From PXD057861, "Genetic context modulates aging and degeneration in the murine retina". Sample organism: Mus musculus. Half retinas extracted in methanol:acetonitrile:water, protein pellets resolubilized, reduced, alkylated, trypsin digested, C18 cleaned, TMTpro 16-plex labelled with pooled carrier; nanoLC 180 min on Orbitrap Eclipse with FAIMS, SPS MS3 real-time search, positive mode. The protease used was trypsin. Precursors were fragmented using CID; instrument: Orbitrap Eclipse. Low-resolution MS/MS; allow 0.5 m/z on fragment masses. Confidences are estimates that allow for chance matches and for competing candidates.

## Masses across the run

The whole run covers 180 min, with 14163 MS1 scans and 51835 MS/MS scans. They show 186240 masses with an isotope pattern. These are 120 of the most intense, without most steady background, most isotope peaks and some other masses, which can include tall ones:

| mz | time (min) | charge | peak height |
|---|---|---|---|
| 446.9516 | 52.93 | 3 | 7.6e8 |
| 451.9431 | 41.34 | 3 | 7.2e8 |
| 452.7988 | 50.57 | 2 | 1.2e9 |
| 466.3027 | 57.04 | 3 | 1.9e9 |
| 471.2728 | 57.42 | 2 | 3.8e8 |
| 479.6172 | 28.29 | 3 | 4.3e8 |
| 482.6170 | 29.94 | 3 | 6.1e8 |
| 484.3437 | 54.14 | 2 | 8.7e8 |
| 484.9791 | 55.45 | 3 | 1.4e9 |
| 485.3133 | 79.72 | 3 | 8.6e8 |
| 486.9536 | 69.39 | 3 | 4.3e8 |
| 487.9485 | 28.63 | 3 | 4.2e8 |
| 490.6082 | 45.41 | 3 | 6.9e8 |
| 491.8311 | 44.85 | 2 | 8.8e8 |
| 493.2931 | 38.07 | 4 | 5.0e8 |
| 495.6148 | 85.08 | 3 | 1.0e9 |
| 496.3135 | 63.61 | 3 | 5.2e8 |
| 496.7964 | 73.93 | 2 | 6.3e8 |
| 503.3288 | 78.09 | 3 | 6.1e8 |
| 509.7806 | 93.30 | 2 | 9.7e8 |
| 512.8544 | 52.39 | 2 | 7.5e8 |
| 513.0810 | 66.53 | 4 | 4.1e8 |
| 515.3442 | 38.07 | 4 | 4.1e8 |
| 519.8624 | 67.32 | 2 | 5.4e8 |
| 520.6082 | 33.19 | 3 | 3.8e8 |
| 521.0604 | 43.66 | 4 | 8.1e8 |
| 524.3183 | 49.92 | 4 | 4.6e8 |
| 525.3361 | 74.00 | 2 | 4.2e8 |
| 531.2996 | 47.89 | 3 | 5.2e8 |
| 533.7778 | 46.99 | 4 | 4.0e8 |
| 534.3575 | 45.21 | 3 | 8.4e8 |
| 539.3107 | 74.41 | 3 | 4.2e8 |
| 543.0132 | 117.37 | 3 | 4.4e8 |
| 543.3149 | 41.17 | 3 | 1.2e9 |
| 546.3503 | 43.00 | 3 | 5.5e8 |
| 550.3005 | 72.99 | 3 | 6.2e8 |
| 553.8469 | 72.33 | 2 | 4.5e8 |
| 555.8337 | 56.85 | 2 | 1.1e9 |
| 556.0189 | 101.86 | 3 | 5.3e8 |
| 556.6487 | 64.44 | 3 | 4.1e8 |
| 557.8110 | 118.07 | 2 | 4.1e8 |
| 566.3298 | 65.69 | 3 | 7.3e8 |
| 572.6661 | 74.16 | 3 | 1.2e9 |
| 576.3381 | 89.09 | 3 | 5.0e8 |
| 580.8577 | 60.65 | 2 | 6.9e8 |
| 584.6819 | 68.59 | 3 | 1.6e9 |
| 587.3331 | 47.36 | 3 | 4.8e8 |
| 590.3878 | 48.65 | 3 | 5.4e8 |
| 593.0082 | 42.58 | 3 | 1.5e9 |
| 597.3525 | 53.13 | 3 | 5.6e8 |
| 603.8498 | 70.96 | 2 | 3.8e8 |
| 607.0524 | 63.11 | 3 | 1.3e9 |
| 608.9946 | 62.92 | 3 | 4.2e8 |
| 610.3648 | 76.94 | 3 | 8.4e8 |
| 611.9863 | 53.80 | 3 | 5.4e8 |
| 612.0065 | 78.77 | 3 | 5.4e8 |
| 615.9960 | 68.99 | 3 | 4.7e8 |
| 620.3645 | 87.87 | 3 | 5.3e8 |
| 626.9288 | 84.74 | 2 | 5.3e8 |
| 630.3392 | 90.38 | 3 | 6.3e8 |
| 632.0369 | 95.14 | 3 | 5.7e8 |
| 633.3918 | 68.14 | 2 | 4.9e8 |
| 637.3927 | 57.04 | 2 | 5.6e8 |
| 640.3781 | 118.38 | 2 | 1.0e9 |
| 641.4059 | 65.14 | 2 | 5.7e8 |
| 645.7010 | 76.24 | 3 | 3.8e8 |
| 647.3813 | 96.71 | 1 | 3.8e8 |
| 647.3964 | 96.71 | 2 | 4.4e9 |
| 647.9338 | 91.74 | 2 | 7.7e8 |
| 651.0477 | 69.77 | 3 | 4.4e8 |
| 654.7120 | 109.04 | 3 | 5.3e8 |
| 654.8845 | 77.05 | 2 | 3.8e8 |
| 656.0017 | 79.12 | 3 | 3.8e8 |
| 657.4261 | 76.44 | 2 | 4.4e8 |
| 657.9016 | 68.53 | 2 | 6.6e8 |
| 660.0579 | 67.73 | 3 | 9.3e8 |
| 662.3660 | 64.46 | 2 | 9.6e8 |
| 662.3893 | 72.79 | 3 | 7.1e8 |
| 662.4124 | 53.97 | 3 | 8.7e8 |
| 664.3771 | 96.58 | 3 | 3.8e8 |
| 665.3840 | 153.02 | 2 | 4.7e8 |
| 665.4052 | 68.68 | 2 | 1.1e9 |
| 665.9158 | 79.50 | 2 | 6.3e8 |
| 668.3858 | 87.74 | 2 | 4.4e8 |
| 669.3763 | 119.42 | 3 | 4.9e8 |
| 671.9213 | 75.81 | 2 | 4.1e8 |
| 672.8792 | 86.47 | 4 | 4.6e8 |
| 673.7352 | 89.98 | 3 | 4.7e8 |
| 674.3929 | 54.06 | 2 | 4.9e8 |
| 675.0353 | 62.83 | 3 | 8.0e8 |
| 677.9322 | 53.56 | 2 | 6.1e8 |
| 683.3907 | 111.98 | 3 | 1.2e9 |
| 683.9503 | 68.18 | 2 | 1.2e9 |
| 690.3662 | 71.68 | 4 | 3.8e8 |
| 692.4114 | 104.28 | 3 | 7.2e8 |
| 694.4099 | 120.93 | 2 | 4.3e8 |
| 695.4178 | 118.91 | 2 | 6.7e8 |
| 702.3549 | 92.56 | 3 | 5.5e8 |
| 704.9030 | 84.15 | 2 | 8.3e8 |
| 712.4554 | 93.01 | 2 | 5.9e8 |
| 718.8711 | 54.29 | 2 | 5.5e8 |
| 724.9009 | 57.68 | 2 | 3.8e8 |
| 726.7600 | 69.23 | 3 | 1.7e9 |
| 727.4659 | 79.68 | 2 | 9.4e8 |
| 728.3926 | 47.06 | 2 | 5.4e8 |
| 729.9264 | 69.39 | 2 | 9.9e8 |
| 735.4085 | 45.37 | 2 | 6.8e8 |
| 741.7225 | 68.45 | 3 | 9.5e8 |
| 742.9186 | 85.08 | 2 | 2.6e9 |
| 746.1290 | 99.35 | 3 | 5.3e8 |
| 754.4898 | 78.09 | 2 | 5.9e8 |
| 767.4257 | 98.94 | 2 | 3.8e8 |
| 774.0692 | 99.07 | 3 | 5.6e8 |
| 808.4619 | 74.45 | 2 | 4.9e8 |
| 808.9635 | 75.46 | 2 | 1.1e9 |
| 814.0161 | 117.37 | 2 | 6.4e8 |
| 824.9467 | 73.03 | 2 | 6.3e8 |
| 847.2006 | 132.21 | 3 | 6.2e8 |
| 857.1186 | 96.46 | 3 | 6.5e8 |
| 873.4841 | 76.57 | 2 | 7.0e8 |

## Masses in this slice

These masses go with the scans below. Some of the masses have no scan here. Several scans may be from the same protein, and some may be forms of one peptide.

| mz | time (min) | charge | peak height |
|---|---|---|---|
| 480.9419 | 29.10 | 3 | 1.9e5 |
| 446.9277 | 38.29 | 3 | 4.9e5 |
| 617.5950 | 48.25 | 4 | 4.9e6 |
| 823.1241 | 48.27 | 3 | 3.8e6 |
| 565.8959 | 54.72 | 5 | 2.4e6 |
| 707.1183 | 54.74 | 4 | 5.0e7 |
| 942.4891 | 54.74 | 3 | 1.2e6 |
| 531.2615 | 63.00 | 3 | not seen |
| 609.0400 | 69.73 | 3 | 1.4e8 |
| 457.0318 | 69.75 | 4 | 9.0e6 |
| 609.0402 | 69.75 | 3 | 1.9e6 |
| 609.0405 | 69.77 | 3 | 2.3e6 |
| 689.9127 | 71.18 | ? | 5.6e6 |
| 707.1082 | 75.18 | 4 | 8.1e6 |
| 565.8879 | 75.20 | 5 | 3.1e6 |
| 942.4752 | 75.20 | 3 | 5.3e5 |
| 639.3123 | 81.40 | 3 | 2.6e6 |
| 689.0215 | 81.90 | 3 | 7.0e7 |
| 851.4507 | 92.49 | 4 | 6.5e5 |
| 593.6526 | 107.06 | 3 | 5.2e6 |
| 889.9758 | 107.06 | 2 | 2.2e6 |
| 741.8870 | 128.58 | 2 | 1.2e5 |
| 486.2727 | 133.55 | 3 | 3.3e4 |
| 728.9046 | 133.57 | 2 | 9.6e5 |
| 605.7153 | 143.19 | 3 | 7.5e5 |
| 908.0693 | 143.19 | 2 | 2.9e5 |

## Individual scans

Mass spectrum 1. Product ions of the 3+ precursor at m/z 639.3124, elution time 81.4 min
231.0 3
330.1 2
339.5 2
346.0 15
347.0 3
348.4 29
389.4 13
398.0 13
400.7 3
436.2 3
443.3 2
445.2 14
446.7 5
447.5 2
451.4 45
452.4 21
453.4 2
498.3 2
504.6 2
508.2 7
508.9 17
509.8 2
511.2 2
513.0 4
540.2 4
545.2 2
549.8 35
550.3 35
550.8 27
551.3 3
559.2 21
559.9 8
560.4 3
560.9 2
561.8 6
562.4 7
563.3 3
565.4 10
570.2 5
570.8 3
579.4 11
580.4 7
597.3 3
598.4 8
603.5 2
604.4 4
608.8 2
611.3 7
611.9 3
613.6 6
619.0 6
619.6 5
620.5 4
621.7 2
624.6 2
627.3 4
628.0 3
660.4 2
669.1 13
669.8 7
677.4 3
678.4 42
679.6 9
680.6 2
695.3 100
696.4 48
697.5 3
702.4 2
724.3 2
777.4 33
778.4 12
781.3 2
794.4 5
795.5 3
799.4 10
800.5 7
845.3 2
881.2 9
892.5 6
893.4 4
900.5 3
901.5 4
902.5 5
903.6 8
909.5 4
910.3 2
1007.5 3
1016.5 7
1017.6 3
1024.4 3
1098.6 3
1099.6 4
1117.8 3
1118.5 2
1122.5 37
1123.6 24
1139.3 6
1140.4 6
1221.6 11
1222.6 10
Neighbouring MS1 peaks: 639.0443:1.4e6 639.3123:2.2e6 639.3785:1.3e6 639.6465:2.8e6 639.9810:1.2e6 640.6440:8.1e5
Plausible peptides:
1. [TMTpro]-MEIVDDDVPSFHAH 0.99
Protein: Beta-crystallin B2 (Crybb2, P62696)
Annotated peaks:
348.4  y6^2
389.4  b4^2
398.0  y7^2
436.2  b1
451.4  y12^3
511.2  y4
565.4  b2
598.4  y5
678.4  b3
679.6  b3+i
695.3  y6
696.4  y6+i
777.4  b4 or b11^2
794.4  y7
795.5  y7+i
881.2  b13^2
892.5  b5
893.4  b5+i
909.5  y8
1007.5  b6
1024.4  y9
1122.5  b7
1123.6  b7+i
1221.6  b8
1222.6  b8+i

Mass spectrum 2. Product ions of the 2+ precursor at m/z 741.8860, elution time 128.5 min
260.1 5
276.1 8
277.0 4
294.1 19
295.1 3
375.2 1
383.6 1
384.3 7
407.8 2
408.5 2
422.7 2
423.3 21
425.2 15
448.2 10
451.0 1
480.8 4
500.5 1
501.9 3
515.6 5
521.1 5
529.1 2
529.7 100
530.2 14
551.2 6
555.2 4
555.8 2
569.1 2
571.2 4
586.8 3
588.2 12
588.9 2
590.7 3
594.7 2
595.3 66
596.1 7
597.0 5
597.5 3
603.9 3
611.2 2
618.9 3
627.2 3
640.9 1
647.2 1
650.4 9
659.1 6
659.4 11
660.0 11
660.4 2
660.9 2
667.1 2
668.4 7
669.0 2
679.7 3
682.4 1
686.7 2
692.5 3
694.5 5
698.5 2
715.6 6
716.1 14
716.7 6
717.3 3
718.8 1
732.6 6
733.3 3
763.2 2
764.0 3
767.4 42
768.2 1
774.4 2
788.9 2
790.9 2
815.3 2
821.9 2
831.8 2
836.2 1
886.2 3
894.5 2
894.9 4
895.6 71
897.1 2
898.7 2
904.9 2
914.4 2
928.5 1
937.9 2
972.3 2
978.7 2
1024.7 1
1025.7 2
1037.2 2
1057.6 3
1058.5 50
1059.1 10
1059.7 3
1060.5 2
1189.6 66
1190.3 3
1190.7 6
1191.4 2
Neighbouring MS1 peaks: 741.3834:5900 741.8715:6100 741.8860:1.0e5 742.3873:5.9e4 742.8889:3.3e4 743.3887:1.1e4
Plausible peptides:
1. [TMTpro]-SYLVQYMQF 0.99
Protein: Regulator of nonsense transcripts 1 (Upf1, Q9EPU0)
Annotated peaks:
276.1  y2-18
294.1  y2
425.2  y3
555.2  b2
571.2  y4-17
588.2  y4
650.4  b3-18
668.4  b3
716.1  y5
767.4  b4
895.6  b5
1058.5  b6
1189.6  b7

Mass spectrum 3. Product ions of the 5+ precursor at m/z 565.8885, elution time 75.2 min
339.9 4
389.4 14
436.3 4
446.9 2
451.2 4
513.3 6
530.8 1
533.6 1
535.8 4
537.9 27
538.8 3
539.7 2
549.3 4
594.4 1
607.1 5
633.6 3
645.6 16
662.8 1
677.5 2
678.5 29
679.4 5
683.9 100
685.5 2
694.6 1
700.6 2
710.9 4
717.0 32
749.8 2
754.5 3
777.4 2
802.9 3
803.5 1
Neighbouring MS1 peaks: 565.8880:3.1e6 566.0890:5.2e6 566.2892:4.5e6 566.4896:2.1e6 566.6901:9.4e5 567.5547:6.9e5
Compared with scan 1, the neutral mass is about 909.49 Da heavier. Shared peaks include that scan's b3 and b4^2. Moved by the same mass, divided by the ion's charge: that scan's y6^2 to 802.9 (y11^2 here).
Plausible peptides:
1. [TMTpro]-MEIVDDDVPSFHAHGYQEK[TMTpro] 0.99
Protein: Beta-crystallin B2 (Crybb2, P62696)
Annotated peaks:
389.4  b4^2
451.2  y1
645.6  y14^3
678.5  b3
679.4  b3+i
683.9  y15^3
717.0  y16^3
777.4  b4
802.9  y11^2

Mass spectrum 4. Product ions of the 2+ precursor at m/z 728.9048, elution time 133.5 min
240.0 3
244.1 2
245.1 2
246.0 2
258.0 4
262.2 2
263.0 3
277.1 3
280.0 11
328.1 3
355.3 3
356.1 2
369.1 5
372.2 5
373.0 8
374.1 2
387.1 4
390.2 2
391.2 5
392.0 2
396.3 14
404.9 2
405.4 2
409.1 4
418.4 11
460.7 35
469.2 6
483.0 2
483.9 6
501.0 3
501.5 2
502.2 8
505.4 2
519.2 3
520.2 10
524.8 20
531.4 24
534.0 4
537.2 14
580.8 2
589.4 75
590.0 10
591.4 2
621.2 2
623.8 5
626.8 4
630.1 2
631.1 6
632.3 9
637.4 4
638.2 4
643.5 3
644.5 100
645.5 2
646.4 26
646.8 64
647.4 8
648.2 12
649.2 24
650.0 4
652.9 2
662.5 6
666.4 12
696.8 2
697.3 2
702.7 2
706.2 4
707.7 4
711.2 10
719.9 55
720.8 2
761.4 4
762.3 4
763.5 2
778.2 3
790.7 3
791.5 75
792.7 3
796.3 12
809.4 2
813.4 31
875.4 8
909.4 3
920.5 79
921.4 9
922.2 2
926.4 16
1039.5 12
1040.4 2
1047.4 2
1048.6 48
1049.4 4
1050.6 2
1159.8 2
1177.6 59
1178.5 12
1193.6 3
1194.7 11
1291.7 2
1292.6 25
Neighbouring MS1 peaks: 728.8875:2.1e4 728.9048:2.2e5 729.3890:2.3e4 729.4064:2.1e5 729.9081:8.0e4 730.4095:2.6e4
Plausible peptides:
1. [TMTpro]-IIIFEQENF 0.99
Protein: Beta-crystallin B2 (Crybb2, P62696)
Annotated peaks:
280.0  y2
391.2  y3-18
409.1  y3
418.4  b1
519.2  y4-18
520.2  y4-17
531.4  b2
537.2  y4
644.5  b3
645.5  b3+i
648.2  y5-18
649.2  y5-17
650.0  y5-17+i
666.4  y5
719.9  precursor-18^2
791.5  b4
792.7  b4+i
796.3  y6-17
813.4  y6
909.4  y7-17
920.5  b5
921.4  b5+i
926.4  y7
1039.5  y8
1040.4  y8+i
1048.6  b6
1049.4  b6+i
1159.8  b7-18
1177.6  b7
1178.5  b7+i

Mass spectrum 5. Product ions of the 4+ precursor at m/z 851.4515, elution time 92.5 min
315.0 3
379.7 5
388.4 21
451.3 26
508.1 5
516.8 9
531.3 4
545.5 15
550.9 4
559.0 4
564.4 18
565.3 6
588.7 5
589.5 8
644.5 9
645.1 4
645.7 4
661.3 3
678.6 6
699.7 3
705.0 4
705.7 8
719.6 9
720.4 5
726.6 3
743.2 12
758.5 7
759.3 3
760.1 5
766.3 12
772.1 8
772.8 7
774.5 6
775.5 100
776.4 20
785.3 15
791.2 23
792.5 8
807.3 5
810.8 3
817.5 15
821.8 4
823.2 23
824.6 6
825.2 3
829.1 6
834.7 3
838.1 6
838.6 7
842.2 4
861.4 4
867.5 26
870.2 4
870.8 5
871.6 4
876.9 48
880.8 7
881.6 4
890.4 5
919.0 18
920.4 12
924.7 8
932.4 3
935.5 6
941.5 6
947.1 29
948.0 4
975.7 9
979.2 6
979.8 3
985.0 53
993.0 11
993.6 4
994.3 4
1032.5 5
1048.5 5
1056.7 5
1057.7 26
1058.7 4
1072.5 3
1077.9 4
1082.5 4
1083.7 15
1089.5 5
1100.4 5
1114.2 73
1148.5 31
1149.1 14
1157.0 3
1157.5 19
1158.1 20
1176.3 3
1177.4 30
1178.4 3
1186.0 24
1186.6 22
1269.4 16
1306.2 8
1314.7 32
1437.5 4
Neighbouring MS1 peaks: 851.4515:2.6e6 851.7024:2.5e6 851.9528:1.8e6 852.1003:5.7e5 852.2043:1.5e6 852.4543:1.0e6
Plausible peptides:
1. [TMTpro]-IIIFEQENFQGHSHELSGPC[Carbamidomethyl]PNLK[TMTpro] 0.99
Protein: Beta-crystallin B2 (Crybb2, P62696)
Annotated peaks:
388.4  y4^2
451.3  y1
516.8  y6^2
531.3  b2
545.5  y7^2
564.4  y2
565.3  y2+i
644.5  b3
678.6  y3
705.7  b15^3
743.2  b16^3 or y17^3
775.5  y4
776.4  y4+i
791.2  b18^3 or b4
876.9  b20^3
890.4  y13^2
919.0  y14^2
920.4  b5 or y21^3
924.7  b13^2
935.5  y5
947.1  b22^3
985.0  b23^3
993.0  b14^2
1032.5  y6
1056.7  y16^2
1057.7  b15^2
1089.5  y7
1114.2  b16^2
1148.5  b17-18^2
1157.5  b17^2
1186.0  b18^2
1314.7  b20^2

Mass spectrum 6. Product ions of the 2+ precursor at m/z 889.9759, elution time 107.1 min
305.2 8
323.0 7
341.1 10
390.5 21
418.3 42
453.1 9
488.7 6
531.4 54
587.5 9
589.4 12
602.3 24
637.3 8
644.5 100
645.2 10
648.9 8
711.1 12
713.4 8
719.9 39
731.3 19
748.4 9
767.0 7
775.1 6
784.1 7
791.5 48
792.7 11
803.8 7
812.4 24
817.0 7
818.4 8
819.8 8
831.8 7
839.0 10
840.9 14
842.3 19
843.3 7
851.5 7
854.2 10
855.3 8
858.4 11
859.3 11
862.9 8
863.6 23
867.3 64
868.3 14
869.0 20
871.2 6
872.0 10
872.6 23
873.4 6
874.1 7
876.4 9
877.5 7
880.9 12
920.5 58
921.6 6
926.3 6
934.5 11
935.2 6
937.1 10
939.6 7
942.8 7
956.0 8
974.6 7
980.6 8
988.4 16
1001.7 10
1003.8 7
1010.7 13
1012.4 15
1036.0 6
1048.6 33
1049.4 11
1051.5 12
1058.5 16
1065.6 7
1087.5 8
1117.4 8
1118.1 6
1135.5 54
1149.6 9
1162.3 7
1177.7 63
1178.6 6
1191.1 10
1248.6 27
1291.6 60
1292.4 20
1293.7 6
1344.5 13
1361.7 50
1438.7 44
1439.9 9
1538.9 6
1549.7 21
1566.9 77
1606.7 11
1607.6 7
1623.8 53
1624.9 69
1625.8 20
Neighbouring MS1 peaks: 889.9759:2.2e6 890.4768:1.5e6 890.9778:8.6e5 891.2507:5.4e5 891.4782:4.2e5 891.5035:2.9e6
Against scan 4, the neutral mass is about 322.14 Da heavier. The peaks in common include that scan's b1, b2, b3, b4, b5, b6 and b7. Moved by the same mass: that scan's y2 to 602.3 (y5 here), y3 to 731.3 (y6 here), y5 to 988.4 (y8 here), y6 to 1135.5 (y9 here), y7 to 1248.6 (y10 here).
Plausible peptides:
1. [TMTpro]-IIIFEQENFQGH 0.99
Protein: Beta-crystallin B2 (Crybb2, P62696)
Annotated peaks:
341.1  y3
418.3  b1
531.4  b2
602.3  y5
644.5  b3
731.3  y6
791.5  b4
792.7  b4+i
880.9  precursor-18^2
920.5  b5
921.6  b5+i
988.4  y8
1048.6  b6
1117.4  y9-18
1135.5  y9
1177.7  b7
1178.6  b7+i
1248.6  y10
1291.6  b8
1361.7  y11
1438.7  b9
1439.9  b9+i
1538.9  a10
1549.7  b10-17
1566.9  b10
1623.8  b11

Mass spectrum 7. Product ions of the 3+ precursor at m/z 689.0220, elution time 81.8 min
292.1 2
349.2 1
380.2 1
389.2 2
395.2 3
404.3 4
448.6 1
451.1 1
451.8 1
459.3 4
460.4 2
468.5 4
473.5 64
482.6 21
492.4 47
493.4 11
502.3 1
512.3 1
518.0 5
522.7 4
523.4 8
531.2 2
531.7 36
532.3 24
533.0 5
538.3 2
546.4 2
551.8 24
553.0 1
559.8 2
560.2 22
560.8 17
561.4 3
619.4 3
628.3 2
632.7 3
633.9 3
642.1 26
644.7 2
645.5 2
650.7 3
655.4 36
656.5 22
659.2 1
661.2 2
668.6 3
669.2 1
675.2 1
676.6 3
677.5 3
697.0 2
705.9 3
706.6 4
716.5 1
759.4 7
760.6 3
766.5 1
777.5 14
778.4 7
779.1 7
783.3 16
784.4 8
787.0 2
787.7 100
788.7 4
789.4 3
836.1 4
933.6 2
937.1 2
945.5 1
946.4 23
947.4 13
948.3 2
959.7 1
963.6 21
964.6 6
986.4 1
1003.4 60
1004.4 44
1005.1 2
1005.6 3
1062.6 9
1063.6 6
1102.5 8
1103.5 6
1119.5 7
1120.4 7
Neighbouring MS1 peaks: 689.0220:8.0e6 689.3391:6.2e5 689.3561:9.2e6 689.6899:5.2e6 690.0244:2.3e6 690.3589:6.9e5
Plausible peptides:
1. [TMTpro]-VQSGTWVGYQYPGYR 0.99
Protein: Beta-crystallin B2 (Crybb2, P62696)
Annotated peaks:
395.2  y3
404.3  b1
473.5  y7^2
492.4  y4
493.4  y4+i
531.7  b7^2
532.3  b2
551.8  y9^2
560.2  b8^2
619.4  b3
642.1  b9^2
655.4  y5
705.9  b10^2
759.4  b5-18
760.6  b5-18+i
777.5  b5
783.3  y6
784.4  y6+i
787.7  b11^2
946.4  y7
947.4  y7+i
963.6  b6
964.6  b6+i
1003.4  y8
1004.4  y8+i
1062.6  b7
1063.6  b7+i
1102.5  y9
1103.5  y9+i
1119.5  b8

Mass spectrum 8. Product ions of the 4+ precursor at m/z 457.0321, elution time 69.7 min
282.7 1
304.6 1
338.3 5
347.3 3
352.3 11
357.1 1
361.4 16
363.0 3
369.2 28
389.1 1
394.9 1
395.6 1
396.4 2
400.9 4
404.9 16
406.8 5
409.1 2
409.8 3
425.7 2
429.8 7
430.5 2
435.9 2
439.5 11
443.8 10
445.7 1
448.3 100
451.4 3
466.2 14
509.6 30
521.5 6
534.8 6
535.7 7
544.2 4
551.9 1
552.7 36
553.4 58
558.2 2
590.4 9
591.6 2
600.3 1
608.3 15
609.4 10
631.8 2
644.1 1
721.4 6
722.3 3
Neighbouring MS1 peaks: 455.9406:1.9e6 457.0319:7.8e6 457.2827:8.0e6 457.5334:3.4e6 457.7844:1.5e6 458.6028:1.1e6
Plausible peptides:
1. [TMTpro]-TDSLSSLRPIK[TMTpro] 0.99
Protein: Beta-crystallin B2 (Crybb2, P62696)
Annotated peaks:
361.4  b4^2
369.2  y7^3
404.9  b5^2
439.5  b6-18^2
448.3  b6^2
451.4  y1
466.2  y5^2
509.6  y6^2
521.5  b2
552.7  y7^2
590.4  b3-18
591.6  b3-18+i
608.3  b3
721.4  b4
722.3  b4+i

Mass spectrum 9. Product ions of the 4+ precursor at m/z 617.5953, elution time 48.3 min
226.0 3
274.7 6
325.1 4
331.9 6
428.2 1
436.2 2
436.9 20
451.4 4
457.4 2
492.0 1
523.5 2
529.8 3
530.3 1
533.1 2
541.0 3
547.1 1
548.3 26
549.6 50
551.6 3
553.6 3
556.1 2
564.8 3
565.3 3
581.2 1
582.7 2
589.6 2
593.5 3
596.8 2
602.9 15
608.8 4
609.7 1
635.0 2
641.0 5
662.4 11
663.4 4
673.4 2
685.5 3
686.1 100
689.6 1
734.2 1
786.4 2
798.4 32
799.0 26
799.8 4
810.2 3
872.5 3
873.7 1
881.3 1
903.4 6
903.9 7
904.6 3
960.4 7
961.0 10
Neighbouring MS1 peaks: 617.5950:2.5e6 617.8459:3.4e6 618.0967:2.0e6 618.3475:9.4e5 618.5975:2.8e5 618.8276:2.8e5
Plausible peptides:
1. [Acetyl]-ASDHQTQAGK[TMTpro]PQPLNPK[TMTpro] 0.99
Protein: Beta-crystallin B2 (Crybb2, P62696)
Annotated peaks:
274.7  y2^2
331.9  y3^2
436.9  y5^2
451.4  y1
548.3  y2
549.6  y7^2
602.9  b14^3
662.4  y3
663.4  y3+i
686.1  b10^2
798.4  b12^2
810.2  b7
872.5  y5
903.4  b14^2
960.4  b15^2

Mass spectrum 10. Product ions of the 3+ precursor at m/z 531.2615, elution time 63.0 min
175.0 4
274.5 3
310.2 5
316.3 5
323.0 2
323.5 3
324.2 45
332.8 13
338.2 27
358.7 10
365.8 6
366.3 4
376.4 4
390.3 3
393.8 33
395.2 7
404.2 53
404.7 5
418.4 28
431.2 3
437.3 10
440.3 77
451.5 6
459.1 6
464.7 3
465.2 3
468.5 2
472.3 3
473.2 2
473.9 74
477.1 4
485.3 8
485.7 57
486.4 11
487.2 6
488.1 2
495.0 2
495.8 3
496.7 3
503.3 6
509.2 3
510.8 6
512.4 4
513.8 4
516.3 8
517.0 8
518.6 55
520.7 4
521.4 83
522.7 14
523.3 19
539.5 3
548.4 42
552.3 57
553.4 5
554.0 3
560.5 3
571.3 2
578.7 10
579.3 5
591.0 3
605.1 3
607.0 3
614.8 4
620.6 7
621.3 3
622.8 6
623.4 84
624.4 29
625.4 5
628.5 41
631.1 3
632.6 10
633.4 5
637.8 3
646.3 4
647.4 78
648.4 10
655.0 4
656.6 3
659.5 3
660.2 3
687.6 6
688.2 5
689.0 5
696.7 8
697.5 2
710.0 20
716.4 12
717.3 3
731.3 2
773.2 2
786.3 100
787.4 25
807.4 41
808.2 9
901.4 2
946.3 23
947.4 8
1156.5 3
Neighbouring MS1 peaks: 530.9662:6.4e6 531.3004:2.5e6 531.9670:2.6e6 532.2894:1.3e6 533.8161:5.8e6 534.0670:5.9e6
Plausible peptides: unknown

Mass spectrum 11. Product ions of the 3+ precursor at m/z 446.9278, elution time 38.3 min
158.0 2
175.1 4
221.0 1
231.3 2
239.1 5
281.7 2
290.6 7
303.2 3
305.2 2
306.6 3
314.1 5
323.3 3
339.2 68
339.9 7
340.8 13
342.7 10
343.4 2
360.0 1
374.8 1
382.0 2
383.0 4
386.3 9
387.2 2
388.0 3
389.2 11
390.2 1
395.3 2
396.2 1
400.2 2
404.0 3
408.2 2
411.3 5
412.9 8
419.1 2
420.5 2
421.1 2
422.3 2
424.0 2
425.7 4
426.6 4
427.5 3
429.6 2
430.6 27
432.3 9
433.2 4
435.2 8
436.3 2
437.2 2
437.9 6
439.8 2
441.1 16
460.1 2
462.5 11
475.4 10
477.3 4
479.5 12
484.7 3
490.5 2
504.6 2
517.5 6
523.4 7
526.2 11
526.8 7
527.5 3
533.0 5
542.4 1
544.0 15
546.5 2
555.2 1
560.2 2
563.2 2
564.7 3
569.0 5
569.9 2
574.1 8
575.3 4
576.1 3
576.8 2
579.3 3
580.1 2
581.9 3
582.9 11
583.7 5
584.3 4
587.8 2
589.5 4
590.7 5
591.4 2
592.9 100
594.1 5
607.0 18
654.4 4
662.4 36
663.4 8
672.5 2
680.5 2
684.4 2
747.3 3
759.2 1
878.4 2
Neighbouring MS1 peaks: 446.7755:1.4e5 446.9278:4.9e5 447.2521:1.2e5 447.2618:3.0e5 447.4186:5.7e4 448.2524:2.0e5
Plausible peptides:
1. [TMTpro]-RTDSLSSLR 0.99
Protein: Beta-crystallin B2 (Crybb2, P62696)
Annotated peaks:
175.1  y1
339.2  b3^2
389.2  y7^2
441.1  precursor-18^3
462.5  y4
526.2  b7^2
574.1  b8-18^2
575.3  y5
582.9  b8^2
662.4  y6
663.4  y6+i

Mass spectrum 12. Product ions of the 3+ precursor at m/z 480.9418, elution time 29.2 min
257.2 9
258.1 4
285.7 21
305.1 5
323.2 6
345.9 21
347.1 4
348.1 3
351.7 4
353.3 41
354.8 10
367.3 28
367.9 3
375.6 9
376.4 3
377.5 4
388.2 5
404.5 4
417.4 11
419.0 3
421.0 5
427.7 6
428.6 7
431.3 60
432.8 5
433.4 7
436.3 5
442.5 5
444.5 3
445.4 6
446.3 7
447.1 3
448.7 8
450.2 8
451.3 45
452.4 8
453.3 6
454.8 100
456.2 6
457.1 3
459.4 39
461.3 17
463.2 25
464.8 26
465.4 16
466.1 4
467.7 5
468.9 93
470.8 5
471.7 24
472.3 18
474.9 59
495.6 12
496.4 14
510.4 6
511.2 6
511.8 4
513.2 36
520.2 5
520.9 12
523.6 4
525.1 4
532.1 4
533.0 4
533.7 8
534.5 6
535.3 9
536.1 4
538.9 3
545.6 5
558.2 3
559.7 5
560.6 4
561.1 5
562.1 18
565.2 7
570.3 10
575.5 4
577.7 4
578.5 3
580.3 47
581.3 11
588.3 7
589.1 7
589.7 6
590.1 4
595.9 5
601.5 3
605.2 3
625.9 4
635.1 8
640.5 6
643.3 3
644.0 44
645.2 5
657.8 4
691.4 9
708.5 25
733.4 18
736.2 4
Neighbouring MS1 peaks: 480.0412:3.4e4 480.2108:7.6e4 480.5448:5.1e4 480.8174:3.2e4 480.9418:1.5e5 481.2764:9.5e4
Plausible peptides:
1. [TMTpro]-AHGYQEK[TMTpro] 0.98
Protein: Beta-crystallin B2 (Crybb2, P62696)
Annotated peaks:
257.2  b2^2
285.7  b3^2
354.8  y3^2
367.3  b4^2
431.3  b5^2
451.3  y1
452.4  y1+i
464.8  y5^2
474.9  precursor-18^3
495.6  b6^2
513.2  b2
570.3  b3
580.3  y2
581.3  y2+i
691.4  y3-17
708.5  y3
733.4  b4

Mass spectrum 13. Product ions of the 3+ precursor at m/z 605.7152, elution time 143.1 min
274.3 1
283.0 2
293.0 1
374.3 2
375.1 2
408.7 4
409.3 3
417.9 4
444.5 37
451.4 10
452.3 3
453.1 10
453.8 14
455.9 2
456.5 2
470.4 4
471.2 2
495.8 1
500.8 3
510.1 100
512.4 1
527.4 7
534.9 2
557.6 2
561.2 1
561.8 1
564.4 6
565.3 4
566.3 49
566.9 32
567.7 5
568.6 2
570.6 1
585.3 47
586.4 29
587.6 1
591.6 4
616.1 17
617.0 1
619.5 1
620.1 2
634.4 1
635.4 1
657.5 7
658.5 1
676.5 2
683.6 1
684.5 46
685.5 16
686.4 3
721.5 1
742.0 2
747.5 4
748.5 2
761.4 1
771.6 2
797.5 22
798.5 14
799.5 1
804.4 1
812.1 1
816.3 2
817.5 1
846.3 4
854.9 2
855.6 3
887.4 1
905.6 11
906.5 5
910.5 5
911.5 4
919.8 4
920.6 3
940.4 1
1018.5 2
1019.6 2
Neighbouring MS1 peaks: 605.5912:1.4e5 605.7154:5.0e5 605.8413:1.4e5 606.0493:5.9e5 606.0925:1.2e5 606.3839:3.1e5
Plausible peptides:
1. [TMTpro]-SEILSAILVPLTVR 0.99
Protein: Alpha-ketoglutarate-dependent dioxygenase FTO (Fto, Q8BGW1)
Annotated peaks:
453.1  b6^2
500.8  b7-18^2
510.1  b7^2
534.9  y10^2
566.3  b8^2
585.3  y5
616.1  b9^2
684.5  y6
685.5  y6+i
747.5  b4
748.5  b4+i
771.6  b12^2
797.5  y7
798.5  y7+i
905.6  b6
906.5  b6+i
910.5  y8
1018.5  b7
1019.6  b7+i

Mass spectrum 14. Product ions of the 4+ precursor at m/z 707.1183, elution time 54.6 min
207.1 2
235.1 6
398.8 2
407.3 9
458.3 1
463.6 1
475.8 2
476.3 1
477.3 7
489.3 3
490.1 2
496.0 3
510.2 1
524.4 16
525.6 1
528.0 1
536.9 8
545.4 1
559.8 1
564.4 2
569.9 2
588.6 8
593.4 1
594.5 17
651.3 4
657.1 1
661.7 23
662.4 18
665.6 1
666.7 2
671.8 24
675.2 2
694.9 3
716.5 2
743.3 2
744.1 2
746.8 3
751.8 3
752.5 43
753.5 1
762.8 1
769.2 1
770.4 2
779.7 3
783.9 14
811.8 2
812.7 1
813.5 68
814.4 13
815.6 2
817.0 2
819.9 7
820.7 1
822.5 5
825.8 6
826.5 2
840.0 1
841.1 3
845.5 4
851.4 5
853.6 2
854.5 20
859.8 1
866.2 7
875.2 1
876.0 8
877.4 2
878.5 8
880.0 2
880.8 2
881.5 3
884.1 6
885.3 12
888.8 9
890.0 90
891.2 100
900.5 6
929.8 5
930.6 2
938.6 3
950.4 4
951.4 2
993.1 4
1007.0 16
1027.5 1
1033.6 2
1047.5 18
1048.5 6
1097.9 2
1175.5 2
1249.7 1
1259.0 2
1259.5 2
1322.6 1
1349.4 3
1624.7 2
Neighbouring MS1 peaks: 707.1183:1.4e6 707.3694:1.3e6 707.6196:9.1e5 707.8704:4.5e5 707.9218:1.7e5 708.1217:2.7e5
Plausible peptides:
1. [TMTpro]-GDYK[TMTpro]DNSDFGAPHPQVQSVR 0.99
Protein: Beta-crystallin B2 (Crybb2, P62696)
Annotated peaks:
407.3  y7^2
477.3  b2
489.3  y4
524.4  y9^2
536.9  b4^2
588.6  y11^2 or y5
594.5  b5^2
651.3  b6^2
661.7  y12^2
671.8  b13^3
694.9  b7^2
716.5  y6
752.5  b8^2
783.9  y18^3
813.5  y7
814.4  y7+i
819.9  y15^2
825.8  b9^2
854.5  b10^2
877.4  y16^2
890.0  b11^2
938.6  b12^2
950.4  y8
951.4  y8+i
1007.0  b13^2
1047.5  y9
1048.5  y9+i

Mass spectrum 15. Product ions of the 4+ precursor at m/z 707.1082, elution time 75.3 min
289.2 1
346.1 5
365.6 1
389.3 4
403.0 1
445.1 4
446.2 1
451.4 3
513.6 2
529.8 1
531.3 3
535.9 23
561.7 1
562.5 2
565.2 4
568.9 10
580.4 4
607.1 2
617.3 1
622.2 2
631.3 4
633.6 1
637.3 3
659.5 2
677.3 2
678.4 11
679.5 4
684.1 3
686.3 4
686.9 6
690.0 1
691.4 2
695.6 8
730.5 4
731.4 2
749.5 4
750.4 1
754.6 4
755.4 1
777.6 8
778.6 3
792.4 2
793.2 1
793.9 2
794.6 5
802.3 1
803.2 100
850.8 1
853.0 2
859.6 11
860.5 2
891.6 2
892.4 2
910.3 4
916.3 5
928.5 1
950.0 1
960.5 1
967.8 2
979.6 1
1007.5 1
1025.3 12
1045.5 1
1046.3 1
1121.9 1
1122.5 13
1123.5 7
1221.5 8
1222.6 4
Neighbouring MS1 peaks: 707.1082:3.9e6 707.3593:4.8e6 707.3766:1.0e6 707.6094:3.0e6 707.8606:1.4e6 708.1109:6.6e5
The same neutral mass as scan 3, at another charge and at about the same time. Shared peaks include that scan's b3, b4, y1 and y11^2.
Plausible peptides:
1. [TMTpro]-MEIVDDDVPSFHAHGYQEK[TMTpro] 0.99
Protein: Beta-crystallin B2 (Crybb2, P62696)
Annotated peaks:
451.4  y1
535.9  y11^3
565.2  b2
568.9  y12^3 or y7^2
580.4  y2
637.3  y8^2
678.4  b3
679.5  b3+i
777.6  b4
778.6  b4+i
793.9  y11-18^2
803.2  y11^2
892.4  b5
1025.3  y15^2
1122.5  b7
1221.5  b8
1222.6  b8+i

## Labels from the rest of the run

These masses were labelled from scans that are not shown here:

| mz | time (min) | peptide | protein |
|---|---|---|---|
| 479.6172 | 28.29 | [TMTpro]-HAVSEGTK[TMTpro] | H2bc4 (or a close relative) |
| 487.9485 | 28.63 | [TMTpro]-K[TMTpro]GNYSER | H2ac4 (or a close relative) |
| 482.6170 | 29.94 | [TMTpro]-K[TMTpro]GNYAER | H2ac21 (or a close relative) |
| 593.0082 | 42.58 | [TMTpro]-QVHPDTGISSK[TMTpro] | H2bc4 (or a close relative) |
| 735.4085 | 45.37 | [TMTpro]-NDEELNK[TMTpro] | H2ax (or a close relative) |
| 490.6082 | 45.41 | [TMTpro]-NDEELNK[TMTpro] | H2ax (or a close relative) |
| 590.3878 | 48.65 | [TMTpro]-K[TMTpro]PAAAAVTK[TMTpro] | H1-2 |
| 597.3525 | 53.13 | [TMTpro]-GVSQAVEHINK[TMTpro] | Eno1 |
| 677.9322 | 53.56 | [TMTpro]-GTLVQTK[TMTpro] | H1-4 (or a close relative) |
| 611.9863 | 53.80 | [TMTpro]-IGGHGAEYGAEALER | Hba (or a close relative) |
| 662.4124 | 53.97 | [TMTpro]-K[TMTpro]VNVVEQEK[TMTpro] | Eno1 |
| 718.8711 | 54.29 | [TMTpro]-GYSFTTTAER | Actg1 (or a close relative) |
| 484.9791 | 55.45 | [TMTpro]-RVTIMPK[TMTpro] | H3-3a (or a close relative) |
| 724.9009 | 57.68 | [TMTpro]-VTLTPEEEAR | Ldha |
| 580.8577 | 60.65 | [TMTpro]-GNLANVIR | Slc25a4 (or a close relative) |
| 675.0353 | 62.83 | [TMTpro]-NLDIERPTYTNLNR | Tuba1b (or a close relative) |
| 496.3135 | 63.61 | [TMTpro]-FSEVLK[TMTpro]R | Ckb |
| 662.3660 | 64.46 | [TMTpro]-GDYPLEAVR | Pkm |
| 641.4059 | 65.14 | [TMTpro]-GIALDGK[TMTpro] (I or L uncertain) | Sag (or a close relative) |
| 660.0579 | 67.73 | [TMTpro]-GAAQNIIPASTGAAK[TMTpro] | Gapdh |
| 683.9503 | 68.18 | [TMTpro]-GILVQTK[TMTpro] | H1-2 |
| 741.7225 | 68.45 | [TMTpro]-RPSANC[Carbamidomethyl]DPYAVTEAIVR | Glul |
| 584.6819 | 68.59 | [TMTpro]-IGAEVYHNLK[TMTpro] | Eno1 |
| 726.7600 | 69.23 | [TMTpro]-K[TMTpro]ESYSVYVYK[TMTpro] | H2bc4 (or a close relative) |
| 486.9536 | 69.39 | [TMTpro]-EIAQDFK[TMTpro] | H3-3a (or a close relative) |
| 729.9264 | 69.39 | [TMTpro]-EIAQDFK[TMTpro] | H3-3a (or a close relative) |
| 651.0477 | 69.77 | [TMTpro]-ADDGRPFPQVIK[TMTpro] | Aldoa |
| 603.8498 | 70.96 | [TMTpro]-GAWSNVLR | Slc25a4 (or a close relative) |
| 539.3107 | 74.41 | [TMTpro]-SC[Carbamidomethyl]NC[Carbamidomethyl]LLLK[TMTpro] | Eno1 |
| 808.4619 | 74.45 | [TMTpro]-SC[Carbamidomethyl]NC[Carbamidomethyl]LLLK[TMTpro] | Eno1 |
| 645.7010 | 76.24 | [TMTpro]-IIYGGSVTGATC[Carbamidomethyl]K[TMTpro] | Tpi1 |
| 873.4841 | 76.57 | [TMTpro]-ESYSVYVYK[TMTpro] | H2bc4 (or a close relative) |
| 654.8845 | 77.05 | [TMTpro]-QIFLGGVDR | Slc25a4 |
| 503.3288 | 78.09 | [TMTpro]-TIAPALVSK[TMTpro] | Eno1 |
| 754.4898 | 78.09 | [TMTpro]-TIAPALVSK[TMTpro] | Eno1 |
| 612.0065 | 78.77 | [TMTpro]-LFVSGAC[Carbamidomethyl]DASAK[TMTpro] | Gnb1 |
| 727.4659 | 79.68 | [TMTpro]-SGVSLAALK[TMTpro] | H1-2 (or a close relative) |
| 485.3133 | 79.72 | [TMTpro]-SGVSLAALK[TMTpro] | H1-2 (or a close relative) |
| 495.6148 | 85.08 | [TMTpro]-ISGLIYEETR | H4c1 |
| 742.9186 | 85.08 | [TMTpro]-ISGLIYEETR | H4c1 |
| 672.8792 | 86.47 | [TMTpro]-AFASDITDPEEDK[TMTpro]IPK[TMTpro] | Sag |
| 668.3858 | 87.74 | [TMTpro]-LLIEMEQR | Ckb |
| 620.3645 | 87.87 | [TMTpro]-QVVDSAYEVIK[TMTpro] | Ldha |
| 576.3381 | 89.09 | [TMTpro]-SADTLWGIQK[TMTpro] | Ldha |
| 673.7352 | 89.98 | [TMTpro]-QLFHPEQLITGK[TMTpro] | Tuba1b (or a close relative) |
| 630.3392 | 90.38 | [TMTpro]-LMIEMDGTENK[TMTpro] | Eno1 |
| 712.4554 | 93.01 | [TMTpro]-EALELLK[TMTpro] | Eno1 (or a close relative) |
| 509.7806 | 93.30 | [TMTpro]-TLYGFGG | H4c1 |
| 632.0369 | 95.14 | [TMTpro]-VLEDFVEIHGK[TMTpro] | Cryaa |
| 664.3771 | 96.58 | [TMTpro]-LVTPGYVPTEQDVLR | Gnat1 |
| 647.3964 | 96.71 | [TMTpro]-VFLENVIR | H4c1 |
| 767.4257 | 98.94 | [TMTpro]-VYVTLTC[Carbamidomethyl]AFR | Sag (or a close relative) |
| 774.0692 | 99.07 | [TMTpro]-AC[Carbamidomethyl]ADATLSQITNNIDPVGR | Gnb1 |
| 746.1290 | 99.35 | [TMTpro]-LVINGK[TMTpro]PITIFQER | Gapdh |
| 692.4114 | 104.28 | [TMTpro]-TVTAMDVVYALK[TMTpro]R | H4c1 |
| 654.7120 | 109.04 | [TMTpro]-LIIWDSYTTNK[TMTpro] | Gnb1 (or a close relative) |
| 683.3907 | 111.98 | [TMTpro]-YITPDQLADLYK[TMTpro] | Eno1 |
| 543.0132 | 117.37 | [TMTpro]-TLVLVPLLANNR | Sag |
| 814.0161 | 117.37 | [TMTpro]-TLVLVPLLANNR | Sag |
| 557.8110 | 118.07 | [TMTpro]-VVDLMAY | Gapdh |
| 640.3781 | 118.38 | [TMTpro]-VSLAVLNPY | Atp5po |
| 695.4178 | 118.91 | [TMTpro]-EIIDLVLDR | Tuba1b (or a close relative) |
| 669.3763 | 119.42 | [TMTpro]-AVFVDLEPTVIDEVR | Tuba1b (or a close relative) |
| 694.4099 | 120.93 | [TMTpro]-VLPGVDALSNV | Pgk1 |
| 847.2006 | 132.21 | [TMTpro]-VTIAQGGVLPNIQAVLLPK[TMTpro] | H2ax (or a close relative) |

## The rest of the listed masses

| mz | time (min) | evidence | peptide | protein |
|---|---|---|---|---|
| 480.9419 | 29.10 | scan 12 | [TMTpro]-AHGYQEK[TMTpro] | Crybb2 |
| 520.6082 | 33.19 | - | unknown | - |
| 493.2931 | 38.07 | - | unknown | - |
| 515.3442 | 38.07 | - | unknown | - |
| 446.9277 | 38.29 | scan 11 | [TMTpro]-RTDSLSSLR | Crybb2 |
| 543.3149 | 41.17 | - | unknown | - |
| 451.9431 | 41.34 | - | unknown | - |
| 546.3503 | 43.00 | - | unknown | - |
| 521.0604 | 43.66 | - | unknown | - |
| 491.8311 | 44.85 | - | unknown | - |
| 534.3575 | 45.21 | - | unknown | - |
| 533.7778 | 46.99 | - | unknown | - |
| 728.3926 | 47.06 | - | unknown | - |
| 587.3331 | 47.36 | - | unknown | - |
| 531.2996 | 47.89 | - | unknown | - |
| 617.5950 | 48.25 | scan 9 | [Acetyl]-ASDHQTQAGK[TMTpro]PQPLNPK[TMTpro] | Crybb2 |
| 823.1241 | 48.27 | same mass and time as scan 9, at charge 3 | [Acetyl]-ASDHQTQAGK[TMTpro]PQPLNPK[TMTpro] | Crybb2 |
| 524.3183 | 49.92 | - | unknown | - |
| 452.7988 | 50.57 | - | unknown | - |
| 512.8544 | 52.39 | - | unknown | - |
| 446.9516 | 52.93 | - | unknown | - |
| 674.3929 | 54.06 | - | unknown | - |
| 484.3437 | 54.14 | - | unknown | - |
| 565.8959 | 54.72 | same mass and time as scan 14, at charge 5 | [TMTpro]-GDYK[TMTpro]DNSDFGAPHPQVQSVR | Crybb2 |
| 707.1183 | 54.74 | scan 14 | [TMTpro]-GDYK[TMTpro]DNSDFGAPHPQVQSVR | Crybb2 |
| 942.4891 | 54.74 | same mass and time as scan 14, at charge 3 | [TMTpro]-GDYK[TMTpro]DNSDFGAPHPQVQSVR | Crybb2 |
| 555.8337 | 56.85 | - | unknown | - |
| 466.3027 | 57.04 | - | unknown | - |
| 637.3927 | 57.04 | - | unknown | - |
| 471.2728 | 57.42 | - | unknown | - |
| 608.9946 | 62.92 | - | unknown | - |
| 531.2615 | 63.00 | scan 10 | unknown | - |
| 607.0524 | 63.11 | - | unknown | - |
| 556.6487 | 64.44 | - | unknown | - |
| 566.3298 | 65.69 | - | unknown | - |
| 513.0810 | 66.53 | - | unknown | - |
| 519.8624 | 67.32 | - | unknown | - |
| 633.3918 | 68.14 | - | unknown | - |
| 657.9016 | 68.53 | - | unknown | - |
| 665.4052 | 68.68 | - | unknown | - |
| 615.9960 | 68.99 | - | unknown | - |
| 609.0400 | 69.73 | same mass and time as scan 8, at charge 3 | [TMTpro]-TDSLSSLRPIK[TMTpro] | Crybb2 |
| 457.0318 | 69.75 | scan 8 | [TMTpro]-TDSLSSLRPIK[TMTpro] | Crybb2 |
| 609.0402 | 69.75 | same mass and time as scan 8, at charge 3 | [TMTpro]-TDSLSSLRPIK[TMTpro] | Crybb2 |
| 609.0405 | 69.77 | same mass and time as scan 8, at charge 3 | [TMTpro]-TDSLSSLRPIK[TMTpro] | Crybb2 |
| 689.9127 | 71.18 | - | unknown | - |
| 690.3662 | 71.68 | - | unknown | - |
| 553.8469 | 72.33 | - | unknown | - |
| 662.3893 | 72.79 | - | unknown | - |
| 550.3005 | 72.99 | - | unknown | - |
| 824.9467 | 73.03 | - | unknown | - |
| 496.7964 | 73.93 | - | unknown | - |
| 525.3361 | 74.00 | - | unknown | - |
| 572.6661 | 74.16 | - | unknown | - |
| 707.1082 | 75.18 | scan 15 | [TMTpro]-MEIVDDDVPSFHAHGYQEK[TMTpro] | Crybb2 |
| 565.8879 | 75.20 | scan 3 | [TMTpro]-MEIVDDDVPSFHAHGYQEK[TMTpro] | Crybb2 |
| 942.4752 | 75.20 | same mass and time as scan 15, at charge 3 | [TMTpro]-MEIVDDDVPSFHAHGYQEK[TMTpro] | Crybb2 |
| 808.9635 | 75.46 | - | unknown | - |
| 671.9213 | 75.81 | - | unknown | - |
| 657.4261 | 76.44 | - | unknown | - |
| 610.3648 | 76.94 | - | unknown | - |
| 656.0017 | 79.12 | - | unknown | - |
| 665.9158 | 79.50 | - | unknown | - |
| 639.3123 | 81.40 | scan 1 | [TMTpro]-MEIVDDDVPSFHAH | Crybb2 |
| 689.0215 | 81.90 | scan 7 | [TMTpro]-VQSGTWVGYQYPGYR | Crybb2 |
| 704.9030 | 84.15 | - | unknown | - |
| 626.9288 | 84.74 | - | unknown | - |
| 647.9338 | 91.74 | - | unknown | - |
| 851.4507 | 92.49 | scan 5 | [TMTpro]-IIIFEQENFQGHSHELSGPC[Carbamidomethyl]PNLK[TMTpro] | Crybb2 |
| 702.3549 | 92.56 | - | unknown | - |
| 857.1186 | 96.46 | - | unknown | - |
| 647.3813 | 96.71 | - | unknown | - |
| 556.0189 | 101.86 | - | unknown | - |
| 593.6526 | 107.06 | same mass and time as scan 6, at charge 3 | [TMTpro]-IIIFEQENFQGH | Crybb2 |
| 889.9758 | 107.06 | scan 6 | [TMTpro]-IIIFEQENFQGH | Crybb2 |
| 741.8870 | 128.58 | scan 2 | [TMTpro]-SYLVQYMQF | Upf1 |
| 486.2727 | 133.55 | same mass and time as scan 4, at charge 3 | [TMTpro]-IIIFEQENF | Crybb2 |
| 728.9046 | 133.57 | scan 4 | [TMTpro]-IIIFEQENF | Crybb2 |
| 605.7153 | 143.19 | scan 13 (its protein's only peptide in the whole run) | [TMTpro]-SEILSAILVPLTVR | Fto (rests on one peptide) |
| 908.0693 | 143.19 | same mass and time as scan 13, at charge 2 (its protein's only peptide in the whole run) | [TMTpro]-SEILSAILVPLTVR | Fto (rests on one peptide) |
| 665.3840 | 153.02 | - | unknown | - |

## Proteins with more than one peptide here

- Scans 1, 3, 4, 5, 6, 7, 8, 9, 11, 12, 14 and 15: 11 peptides of Beta-crystallin B2 (Crybb2, P62696). These scans cover residues 2-42, 90-101, 122-140, 146-160 and 169-188 of its 205 residues.